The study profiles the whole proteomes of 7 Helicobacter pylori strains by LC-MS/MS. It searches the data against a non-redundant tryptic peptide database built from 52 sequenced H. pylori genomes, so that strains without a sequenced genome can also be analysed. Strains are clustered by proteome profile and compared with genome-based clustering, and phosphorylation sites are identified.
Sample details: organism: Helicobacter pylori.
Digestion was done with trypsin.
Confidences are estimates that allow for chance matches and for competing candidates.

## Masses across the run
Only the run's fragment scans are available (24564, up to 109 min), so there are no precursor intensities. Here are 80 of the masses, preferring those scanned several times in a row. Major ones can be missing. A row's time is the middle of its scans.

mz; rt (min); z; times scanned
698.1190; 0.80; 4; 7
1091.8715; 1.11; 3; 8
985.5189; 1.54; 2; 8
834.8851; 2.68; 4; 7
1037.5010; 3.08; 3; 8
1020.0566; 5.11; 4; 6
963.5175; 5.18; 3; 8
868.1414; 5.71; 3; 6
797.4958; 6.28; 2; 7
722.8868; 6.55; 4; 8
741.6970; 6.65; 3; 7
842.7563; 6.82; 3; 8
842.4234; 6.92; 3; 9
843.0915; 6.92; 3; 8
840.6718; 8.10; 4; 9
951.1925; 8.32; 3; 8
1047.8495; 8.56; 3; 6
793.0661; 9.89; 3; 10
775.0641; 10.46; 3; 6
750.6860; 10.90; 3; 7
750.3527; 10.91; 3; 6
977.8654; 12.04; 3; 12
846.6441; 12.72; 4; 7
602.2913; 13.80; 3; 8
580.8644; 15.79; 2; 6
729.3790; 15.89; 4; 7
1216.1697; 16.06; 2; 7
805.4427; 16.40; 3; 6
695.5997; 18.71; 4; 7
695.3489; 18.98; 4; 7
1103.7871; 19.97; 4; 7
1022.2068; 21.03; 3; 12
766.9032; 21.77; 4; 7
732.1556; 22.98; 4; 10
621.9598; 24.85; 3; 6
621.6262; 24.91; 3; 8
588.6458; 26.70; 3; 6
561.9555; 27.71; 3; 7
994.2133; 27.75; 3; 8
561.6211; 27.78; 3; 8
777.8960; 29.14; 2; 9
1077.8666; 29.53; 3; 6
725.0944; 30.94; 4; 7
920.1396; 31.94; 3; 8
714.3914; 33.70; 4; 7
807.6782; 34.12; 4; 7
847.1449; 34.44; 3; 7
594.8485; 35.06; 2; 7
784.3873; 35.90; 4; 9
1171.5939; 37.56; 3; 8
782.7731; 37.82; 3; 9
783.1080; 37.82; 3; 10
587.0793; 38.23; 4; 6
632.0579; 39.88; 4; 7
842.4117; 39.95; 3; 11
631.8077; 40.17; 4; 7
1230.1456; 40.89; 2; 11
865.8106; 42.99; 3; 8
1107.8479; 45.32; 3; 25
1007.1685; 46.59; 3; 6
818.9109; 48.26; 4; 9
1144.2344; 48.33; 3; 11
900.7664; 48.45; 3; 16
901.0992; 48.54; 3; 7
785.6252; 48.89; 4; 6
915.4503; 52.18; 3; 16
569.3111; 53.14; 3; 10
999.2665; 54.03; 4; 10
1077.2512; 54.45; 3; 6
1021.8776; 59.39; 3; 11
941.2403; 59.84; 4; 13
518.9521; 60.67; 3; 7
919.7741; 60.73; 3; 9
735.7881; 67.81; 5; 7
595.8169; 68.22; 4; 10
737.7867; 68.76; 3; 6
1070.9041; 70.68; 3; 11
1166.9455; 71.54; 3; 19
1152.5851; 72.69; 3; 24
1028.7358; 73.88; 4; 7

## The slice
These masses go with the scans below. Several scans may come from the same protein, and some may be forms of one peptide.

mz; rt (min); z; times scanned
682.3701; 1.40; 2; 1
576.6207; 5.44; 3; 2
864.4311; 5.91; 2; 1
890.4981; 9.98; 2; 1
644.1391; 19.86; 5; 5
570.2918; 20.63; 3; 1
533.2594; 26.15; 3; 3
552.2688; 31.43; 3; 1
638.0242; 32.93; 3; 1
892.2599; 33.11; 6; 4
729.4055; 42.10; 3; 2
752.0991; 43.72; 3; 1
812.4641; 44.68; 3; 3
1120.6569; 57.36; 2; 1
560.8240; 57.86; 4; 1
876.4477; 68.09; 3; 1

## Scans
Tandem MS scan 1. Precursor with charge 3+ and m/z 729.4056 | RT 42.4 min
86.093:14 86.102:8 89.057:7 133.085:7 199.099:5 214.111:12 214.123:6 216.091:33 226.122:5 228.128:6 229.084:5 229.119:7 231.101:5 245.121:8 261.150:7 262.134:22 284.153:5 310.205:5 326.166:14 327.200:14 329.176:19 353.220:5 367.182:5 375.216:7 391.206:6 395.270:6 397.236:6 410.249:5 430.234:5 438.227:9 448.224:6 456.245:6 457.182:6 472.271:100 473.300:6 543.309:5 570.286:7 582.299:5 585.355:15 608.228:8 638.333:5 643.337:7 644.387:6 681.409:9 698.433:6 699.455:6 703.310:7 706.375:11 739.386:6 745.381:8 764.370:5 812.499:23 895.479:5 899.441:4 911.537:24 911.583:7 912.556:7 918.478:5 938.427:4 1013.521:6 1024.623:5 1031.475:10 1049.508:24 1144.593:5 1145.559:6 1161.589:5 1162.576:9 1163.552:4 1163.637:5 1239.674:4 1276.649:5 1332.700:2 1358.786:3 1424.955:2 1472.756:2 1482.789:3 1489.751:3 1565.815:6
Suggested sequence: TNLLTYGGGGDLIVNLIPLDK
Conf.: firm, 99%
Matched peaks: immonium L/I (86.093) | y4-17^2+ (228.128) | y2 (262.134) | int. PLD (326.166) | int. IVN (327.200) | b3 (329.176) | y3 (375.216) | y4 (472.271) | b5 (543.309) | y5 (585.355) | y6-17 (681.409) | y6 (698.433) | b6 (706.375) | b7-18 (745.381) | y7 (812.499) | y8 (911.537) | y9 (1024.623) | b11-18 (1031.475) | b11 (1049.508) | b12-17 (1145.559) | b12 (1162.576)

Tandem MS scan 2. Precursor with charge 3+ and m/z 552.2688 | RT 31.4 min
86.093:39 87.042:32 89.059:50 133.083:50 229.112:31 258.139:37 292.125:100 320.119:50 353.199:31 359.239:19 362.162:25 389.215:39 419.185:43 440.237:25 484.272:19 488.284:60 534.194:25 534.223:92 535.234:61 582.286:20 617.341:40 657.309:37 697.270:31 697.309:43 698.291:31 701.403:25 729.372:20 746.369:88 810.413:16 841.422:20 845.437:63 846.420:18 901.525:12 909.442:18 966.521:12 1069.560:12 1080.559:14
Suggested sequence: [Carbamidomethyl]-DFVDYIVEEVNQK
Conf.: fair, 70%
Matched peaks: a2 (292.125) | b2 (320.119) | y3 (389.215) | b3 (419.185) | y4 (488.284) | b4 (534.223) | b5 (697.270) | y6 (746.369) | y7 (845.437) | b7 (909.442)

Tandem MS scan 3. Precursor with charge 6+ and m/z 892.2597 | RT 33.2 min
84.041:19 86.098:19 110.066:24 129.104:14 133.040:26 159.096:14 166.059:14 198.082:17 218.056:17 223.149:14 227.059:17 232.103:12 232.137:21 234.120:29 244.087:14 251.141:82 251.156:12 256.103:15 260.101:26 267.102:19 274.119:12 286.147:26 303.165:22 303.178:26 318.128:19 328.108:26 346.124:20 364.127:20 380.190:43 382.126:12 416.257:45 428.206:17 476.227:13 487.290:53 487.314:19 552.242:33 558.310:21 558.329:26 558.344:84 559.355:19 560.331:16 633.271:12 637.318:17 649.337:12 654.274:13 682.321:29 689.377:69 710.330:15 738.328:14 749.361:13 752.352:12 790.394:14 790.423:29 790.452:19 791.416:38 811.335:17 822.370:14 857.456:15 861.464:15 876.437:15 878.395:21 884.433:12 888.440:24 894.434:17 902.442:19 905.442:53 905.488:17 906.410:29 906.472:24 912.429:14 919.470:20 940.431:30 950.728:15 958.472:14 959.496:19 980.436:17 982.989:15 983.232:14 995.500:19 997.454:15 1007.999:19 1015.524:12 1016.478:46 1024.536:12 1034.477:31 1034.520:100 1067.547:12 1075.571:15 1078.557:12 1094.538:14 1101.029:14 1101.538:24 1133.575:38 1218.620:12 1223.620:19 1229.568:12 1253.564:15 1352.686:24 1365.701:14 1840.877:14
Suggested sequence: no confident match

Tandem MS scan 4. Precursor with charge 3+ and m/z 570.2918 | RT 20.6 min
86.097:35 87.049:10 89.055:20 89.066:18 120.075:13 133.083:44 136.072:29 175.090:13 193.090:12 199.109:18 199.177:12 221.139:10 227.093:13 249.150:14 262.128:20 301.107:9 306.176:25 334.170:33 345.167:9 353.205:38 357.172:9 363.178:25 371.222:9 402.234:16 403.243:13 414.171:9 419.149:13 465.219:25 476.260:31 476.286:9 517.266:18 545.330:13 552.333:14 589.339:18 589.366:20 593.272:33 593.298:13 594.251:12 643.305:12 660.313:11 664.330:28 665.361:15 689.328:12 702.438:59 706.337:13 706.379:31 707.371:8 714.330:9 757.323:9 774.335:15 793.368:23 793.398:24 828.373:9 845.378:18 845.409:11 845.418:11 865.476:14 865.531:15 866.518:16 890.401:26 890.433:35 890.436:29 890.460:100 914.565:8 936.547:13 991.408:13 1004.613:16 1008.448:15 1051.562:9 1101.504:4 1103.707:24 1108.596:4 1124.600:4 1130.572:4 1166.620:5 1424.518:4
Suggested sequence: [Carbamidomethyl]-YLMQLIPEFDNIR
Conf.: fair, 70%
Matched peaks: immonium L/I (86.097) | a2 (306.176) | b2 (334.170) | b3 (465.219) | y4 (517.266) | b4 (593.272) | y5 (664.330) | b5-17 (689.328) | y6 (793.398) | y7 (890.436)

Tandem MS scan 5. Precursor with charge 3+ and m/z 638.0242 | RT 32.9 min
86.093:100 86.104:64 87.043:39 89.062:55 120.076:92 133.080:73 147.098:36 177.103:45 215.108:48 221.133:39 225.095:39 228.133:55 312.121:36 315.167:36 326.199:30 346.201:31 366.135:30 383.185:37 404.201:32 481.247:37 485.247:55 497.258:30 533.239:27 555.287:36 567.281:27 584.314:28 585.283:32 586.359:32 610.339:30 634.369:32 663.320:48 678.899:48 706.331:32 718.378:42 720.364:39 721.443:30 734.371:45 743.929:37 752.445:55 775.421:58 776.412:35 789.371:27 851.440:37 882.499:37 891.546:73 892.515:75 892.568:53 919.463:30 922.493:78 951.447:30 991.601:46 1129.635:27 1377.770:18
Suggested sequence: unidentified

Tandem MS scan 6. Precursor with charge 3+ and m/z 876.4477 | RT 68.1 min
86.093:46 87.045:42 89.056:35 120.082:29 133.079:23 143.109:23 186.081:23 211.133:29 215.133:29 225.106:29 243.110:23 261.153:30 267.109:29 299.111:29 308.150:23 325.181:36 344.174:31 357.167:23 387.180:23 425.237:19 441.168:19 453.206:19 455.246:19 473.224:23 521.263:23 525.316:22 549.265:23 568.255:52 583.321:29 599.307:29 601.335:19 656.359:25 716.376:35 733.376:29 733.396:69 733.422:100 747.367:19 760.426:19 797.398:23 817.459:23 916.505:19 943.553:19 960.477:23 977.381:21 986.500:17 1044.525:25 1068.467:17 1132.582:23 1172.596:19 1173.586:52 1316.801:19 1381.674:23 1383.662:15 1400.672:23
Suggested sequence: unknown

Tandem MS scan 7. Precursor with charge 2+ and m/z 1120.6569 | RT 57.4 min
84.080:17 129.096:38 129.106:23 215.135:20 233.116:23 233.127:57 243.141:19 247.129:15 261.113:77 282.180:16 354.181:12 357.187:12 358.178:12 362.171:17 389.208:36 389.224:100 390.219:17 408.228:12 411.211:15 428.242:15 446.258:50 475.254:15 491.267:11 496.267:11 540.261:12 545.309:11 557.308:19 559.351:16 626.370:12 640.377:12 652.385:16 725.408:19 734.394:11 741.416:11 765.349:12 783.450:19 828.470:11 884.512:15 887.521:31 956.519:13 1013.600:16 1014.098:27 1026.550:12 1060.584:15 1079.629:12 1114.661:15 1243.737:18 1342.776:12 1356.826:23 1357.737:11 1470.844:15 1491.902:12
Suggested sequence: ITPYKPAILENLSQLLGLEK
Conf.: good, 90%
Matched peaks: immonium K-17 (84.080) | b2 (215.135) | y4-18 (428.242) | y4 (446.258) | b4 (475.254) | y5 (559.351) | y7-17 (783.450) | b8 (884.512) | y8 (887.521) | y18^2+ (1013.600) | y18^2+ 13C (1014.098) | y10 (1114.661)

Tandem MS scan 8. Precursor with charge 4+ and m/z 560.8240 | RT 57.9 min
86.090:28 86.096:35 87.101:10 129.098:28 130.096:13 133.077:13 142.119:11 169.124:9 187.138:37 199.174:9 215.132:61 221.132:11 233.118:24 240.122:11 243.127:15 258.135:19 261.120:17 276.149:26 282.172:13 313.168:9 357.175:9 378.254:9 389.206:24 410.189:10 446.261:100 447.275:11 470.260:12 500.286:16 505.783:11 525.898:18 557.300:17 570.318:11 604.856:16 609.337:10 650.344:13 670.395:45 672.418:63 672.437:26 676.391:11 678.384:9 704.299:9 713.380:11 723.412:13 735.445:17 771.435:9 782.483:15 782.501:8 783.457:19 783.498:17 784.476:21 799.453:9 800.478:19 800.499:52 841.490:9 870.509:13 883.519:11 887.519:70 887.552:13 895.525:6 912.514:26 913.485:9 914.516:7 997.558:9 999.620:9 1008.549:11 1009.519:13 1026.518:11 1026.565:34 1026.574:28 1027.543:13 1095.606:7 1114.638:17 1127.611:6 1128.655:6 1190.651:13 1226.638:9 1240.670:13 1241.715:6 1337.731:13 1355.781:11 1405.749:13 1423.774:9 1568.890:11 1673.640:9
The same neutral mass as scan 7, at another charge and at about the same time. The peaks in common include that scan's y4, y8 and y10.
Suggested sequence: ITPYKPAILENLSQLLGLEK
Conf.: good, 90%
Matched peaks: immonium L/I (86.096) | int. LEN (357.175) | y4 (446.261) | int. ILEN (470.260) | int. PYKPAI (670.395) | y6 (672.437) | y13^2+ (735.445) | b7 (771.435) | y7-18 (782.483) | y7-17 (783.457) | y7 (800.478) | b15^2+ (841.490) | y8-17 (870.509) | y16^2+ (883.519) | y8 (887.519) | y10 (1114.638) | b11 (1240.670) | b13-17 (1423.774) | b14 (1568.890)

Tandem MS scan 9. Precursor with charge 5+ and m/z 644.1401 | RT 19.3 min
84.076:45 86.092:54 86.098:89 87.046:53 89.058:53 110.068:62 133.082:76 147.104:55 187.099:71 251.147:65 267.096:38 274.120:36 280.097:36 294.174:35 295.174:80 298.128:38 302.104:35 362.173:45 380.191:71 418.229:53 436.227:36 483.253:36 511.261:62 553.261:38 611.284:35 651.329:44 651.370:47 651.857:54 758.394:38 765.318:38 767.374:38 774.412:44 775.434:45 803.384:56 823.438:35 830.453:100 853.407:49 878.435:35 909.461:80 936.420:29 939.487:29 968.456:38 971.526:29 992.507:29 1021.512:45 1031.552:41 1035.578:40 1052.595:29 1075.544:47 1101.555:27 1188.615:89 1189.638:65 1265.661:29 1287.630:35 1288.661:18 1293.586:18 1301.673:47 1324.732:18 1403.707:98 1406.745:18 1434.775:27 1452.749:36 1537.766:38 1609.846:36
Suggested sequence: IHEILEREPAIVDGELTLDDAIHTIEFK
Conf.: good, 90%
Matched peaks: immonium L/I (86.098) | immonium H (110.068) | b2 (251.147) | y2 (294.174) | b3-18 (362.173) | b3 (380.191) | y11^2+ (651.329) | b11^2+ (651.370) | y13^2+ (758.394) | y6 (774.412) | b10 (1188.615) | y11 (1301.673)

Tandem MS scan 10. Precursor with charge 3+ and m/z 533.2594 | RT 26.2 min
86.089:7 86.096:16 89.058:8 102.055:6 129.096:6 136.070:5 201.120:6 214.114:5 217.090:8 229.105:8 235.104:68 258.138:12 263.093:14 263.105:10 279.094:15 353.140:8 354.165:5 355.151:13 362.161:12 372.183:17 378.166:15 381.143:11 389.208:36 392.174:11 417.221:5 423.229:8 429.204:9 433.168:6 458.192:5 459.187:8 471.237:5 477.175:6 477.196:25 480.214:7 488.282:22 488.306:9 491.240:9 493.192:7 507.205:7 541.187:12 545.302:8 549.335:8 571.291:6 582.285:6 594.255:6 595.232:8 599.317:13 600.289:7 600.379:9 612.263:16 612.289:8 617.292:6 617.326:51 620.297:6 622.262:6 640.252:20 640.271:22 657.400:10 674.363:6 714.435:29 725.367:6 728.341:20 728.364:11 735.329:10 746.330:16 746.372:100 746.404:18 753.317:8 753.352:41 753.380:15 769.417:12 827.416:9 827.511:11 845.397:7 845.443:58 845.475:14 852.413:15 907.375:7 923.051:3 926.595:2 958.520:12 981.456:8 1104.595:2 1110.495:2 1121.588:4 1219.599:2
Suggested sequence: DFVDYIVEEVNQK
Conf.: firm, 99%
Matched peaks: immonium L/I (86.096) | immonium E (102.055) | a2 (235.104) | b2 (263.105) | y3-17 (372.183) | int. VDY (378.166) | y3 (389.208) | y7^2+ (423.229) | b4-18 (459.187) | b4 (477.196) | y4 (488.282) | y5-18 (599.317) | y5-17 (600.289) | a5 (612.263) | y5 (617.326) | b5-18 (622.262) | b5 (640.252) | y6-18 (728.364) | b6-18 (735.329) | y6 (746.372) | b6 (753.352) | y7-18 (827.416) | y7 (845.443) | b7 (852.413) | y8 (958.520) | b8 (981.456) | b9 (1110.495) | y9 (1121.588) | y10-17 (1219.599)

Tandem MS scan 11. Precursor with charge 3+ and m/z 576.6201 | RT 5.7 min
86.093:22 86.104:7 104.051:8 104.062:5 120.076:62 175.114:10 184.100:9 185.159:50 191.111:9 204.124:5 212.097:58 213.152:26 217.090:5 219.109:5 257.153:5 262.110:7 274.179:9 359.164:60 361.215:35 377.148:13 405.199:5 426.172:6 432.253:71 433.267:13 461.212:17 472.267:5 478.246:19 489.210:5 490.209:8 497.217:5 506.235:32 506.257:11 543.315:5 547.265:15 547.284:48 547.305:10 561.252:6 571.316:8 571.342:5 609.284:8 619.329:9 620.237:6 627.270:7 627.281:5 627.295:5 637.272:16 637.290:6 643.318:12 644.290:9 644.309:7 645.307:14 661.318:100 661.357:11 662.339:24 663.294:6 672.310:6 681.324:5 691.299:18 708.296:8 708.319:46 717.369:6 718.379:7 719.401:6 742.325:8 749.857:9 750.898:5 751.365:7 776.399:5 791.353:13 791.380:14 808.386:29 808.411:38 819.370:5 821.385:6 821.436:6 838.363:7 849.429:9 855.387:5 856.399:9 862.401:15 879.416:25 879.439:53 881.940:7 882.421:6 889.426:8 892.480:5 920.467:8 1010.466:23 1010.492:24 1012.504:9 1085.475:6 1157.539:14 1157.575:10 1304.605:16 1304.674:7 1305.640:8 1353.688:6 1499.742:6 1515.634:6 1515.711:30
Suggested sequence: LVPNFFMAFNDASVR
Conf.: firm, 99%
Matched peaks: immonium M (104.051) | y3 (361.215) | y4 (432.253) | y9-17^2+ (497.217) | int. PNFF (506.235) | y5 (547.284) | b5 (571.316) | y6-18 (643.318) | y11-17^2+ (644.290) | y6-17 (644.309) | y6 (661.318) | int. PNFFMA (708.319) | b6 (718.379) | y13-17^2+ (749.857) | y7-17 (791.380) | y7 (808.386) | a7 (821.436) | b7 (849.429) | y8-17 (862.401) | y8 (879.439) | b8 (920.467) | y9 (1010.466) | y10 (1157.539) | y11 (1304.605) | y13 (1515.711)

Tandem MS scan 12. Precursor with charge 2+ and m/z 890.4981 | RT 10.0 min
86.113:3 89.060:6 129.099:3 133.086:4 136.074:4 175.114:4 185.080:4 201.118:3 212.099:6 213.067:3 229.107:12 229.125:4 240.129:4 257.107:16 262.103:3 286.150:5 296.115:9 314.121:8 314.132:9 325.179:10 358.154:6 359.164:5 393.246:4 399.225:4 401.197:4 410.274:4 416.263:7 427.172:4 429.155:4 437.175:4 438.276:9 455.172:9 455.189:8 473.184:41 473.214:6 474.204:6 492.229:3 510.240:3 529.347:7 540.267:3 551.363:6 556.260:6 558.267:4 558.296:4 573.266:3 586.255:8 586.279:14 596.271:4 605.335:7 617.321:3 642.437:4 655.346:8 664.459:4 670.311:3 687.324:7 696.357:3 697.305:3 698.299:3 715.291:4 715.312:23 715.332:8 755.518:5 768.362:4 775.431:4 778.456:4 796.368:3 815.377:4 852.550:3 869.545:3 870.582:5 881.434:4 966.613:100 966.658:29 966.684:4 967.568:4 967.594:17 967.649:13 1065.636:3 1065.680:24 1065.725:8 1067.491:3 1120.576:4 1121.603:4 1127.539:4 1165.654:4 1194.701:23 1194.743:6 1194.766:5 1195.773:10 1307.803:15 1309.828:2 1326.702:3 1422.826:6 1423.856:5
Suggested sequence: not identified

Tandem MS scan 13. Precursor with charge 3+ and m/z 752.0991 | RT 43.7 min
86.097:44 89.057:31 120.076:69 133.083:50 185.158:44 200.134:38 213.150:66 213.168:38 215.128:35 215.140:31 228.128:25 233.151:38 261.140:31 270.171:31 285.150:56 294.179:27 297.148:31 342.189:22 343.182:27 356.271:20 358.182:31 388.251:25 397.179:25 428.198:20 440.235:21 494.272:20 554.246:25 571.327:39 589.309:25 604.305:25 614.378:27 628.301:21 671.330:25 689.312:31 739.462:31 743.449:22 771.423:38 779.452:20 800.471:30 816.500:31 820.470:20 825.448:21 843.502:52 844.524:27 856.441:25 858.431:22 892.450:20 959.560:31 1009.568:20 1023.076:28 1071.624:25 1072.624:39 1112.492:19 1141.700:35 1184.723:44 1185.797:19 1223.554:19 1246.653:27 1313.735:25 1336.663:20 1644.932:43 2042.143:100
Suggested sequence: LVGINISMLELLDNKLEIAR
Conf.: good, 90%
Matched peaks: immonium L/I (86.097) | y13^2+ (779.452) | y7 (843.502) | y9 (1071.624) | y10 (1184.723) | y11 (1313.735) | y14 (1644.932) | y18 (2042.143)

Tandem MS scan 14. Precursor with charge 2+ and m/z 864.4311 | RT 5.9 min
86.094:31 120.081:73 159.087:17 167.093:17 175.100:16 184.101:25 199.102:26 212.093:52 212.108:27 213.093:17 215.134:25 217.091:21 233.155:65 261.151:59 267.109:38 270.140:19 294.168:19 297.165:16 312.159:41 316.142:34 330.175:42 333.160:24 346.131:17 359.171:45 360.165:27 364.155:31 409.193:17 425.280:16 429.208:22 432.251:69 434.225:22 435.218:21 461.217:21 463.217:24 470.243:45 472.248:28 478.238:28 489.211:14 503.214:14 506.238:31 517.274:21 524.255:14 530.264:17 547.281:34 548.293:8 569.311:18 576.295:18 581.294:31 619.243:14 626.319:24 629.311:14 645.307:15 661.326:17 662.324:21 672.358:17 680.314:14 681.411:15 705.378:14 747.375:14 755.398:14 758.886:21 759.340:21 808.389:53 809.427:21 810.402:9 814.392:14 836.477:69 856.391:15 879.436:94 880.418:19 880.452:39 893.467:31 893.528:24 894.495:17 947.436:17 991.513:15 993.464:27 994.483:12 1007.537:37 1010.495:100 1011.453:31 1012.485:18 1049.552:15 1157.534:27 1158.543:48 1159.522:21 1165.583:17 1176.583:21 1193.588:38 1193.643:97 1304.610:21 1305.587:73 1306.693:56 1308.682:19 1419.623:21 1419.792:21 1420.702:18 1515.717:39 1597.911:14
Same neutral mass as scan 11, at another charge and at about the same time. Shared peaks include scan 11's y4, y5, y6, y7, y8, y10, y11 and y13.
Suggested sequence: LVPNFFMAFNDASVR
Conf.: firm, 99%
Matched peaks: immonium L/I (86.094) | immonium F (120.081) | y4 (432.251) | y5-17 (530.264) | y5 (547.281) | y6 (661.326) | y7 (808.389) | y8 (879.436) | y9-17 (993.464) | y10 (1157.534) | y11 (1304.610) | y13 (1515.717)

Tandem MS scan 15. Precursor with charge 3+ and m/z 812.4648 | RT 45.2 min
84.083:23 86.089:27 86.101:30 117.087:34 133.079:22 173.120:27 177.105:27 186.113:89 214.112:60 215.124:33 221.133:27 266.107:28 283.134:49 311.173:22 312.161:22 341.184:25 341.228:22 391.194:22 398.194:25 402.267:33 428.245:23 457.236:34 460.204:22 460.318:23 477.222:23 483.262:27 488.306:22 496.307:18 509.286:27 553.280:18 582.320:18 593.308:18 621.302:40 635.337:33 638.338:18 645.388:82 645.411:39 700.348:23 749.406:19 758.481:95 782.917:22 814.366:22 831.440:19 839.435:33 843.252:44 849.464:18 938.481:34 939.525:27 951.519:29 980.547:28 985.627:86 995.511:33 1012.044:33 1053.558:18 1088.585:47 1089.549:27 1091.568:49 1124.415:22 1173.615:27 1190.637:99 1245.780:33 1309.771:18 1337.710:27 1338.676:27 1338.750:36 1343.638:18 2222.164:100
Suggested sequence: GANTLIAHQGQVFINILGSVALAK
Conf.: good, 90%
Matched peaks: y4 (402.267) | b5 (457.236) | y7 (645.388) | y8 (758.481) | b15^2+ (782.917) | y10 (985.627) | b11 (1091.568) | b12-17 (1173.615) | b12 (1190.637) | y12 (1245.780) | b13 (1337.710)

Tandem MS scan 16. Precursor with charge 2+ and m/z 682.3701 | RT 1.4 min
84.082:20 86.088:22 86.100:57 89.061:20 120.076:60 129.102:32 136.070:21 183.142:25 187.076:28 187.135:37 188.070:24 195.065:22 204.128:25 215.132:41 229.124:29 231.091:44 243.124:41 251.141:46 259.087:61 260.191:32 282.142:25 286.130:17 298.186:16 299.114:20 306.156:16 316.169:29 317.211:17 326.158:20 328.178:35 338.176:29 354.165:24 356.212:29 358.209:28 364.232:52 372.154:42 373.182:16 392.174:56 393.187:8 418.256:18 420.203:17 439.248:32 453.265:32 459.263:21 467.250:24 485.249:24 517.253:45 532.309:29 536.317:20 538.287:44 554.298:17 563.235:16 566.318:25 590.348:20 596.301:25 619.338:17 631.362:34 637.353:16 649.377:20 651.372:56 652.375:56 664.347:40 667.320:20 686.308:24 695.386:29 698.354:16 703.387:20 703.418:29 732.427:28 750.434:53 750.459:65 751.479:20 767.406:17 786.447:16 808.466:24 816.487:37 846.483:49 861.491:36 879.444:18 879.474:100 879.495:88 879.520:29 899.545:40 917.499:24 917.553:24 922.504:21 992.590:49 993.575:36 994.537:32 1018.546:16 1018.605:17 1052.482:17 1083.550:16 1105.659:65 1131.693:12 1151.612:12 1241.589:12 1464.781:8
Suggested sequence: EELLEVIDYLK
Conf.: good, 90%
Matched peaks: immonium K-17 (84.082) | y1-18 (129.102) | b3-18 (354.165) | b4-18 (467.250) | y4 (538.287) | b5-18 (596.301) | y5 (651.372) | y6-18 (732.427) | y6 (750.434) | y7 (879.474) | y9 (1105.659)

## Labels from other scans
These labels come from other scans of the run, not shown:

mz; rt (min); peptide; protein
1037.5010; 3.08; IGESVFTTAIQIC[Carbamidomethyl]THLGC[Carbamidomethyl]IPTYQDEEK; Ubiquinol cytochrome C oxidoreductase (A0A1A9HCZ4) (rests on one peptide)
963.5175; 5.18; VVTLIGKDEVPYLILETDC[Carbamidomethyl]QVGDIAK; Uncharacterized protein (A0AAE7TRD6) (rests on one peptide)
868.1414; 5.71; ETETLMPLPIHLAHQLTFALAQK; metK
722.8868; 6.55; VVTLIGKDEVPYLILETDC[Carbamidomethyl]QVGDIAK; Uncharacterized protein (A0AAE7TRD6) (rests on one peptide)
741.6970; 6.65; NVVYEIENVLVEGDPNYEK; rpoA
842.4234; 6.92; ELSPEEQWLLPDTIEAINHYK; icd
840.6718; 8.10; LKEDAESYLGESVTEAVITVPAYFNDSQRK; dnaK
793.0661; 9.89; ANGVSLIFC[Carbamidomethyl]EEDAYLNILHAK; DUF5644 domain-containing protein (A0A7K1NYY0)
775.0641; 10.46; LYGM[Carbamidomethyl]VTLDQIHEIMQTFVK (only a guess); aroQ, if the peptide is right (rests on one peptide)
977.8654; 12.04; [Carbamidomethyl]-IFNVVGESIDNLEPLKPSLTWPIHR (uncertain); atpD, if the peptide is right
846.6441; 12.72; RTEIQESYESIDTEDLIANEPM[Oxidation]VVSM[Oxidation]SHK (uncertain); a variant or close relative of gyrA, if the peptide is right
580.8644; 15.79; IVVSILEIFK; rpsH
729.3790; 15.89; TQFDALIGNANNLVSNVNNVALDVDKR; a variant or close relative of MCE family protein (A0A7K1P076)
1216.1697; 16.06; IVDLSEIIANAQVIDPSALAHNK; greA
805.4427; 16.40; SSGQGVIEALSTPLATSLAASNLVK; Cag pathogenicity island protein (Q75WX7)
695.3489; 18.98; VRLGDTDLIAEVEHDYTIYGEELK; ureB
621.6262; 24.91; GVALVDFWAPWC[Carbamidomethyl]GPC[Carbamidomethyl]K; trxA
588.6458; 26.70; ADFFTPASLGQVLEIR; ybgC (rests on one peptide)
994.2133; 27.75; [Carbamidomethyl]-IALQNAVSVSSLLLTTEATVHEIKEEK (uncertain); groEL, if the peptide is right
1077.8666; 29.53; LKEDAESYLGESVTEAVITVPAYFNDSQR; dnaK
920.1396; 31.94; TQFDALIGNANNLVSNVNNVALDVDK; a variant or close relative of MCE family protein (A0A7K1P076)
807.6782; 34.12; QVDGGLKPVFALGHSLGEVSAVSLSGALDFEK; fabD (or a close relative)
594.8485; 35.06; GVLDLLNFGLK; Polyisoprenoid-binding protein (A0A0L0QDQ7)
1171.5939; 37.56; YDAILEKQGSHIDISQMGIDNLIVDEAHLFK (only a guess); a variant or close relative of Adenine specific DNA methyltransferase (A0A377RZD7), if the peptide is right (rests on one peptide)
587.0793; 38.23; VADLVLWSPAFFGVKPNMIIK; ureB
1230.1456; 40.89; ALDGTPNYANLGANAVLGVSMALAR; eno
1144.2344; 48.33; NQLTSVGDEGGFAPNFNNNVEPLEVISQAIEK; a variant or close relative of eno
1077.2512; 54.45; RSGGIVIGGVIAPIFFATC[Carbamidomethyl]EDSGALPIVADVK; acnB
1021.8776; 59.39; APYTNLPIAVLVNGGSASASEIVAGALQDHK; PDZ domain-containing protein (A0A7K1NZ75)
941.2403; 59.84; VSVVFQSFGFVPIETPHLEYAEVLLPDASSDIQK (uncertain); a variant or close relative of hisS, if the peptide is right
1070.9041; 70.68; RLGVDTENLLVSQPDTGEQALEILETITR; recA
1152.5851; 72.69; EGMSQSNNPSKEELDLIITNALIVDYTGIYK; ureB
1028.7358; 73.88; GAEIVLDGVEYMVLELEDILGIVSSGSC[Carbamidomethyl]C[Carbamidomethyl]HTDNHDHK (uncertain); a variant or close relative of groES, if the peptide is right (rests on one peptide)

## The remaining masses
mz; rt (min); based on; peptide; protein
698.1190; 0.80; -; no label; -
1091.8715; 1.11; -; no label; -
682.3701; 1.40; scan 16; EELLEVIDYLK; ATP-dependent metallopeptidase FtsH/Yme1/Tma family protein (A0A7K1NZ14)
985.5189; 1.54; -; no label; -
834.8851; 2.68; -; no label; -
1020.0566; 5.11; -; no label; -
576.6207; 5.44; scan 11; LVPNFFMAFNDASVR; Valyl-tRNA synthetase (A0AB37V114)
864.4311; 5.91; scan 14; LVPNFFMAFNDASVR; Valyl-tRNA synthetase (A0AB37V114)
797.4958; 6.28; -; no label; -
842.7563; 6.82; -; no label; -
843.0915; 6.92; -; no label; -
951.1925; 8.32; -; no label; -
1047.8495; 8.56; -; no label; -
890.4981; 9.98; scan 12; no label; -
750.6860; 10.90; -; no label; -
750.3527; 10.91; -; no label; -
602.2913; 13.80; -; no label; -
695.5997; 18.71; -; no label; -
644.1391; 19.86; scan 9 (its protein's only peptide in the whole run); IHEILEREPAIVDGELTLDDAIHTIEFK; ABC transporter permease (A0ABD6QX55) (rests on one peptide)
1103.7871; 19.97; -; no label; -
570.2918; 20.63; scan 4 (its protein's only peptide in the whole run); [Carbamidomethyl]-YLMQLIPEFDNIR (uncertain); dapD, if the peptide is right (rests on one peptide)
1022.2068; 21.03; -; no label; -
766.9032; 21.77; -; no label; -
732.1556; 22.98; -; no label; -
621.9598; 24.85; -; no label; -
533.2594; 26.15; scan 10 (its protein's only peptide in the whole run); DFVDYIVEEVNQK; HP_1044 (rests on one peptide)
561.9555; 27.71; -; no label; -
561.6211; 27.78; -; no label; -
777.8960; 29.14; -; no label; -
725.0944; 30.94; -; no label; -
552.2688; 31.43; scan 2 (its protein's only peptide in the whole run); [Carbamidomethyl]-DFVDYIVEEVNQK (uncertain); HP_1044, if the peptide is right (rests on one peptide)
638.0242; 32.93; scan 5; no label; -
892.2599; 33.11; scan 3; no label; -
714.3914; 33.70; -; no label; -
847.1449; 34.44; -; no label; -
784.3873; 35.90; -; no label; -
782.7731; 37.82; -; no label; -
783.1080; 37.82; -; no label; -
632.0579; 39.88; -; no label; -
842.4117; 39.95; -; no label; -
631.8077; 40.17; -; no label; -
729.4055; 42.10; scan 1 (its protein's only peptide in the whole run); TNLLTYGGGGDLIVNLIPLDK; Outer membrane beta-barrel protein (A0A1A9GTB0) (rests on one peptide)
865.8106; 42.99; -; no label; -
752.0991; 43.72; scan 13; LVGINISMLELLDNKLEIAR; nnrE
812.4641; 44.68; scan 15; GANTLIAHQGQVFINILGSVALAK; nnrE
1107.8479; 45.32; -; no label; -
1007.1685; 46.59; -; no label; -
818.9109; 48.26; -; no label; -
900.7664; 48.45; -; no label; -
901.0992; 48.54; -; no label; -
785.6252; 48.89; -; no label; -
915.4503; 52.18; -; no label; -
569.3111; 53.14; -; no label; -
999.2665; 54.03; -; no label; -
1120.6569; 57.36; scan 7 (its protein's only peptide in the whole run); ITPYKPAILENLSQLLGLEK; ispDF (rests on one peptide)
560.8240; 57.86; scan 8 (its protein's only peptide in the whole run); ITPYKPAILENLSQLLGLEK; ispDF (rests on one peptide)
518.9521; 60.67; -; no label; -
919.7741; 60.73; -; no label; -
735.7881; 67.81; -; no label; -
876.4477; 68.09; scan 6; no label; -
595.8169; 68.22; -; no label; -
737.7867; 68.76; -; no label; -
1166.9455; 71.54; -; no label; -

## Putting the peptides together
- Scans 13 and 15: 2 peptides of NAD(P)H-hydrate epimerase (nnrE, A0A7K1NZ85). These scans cover residues 350-369 and 384-407 of its 464 residues.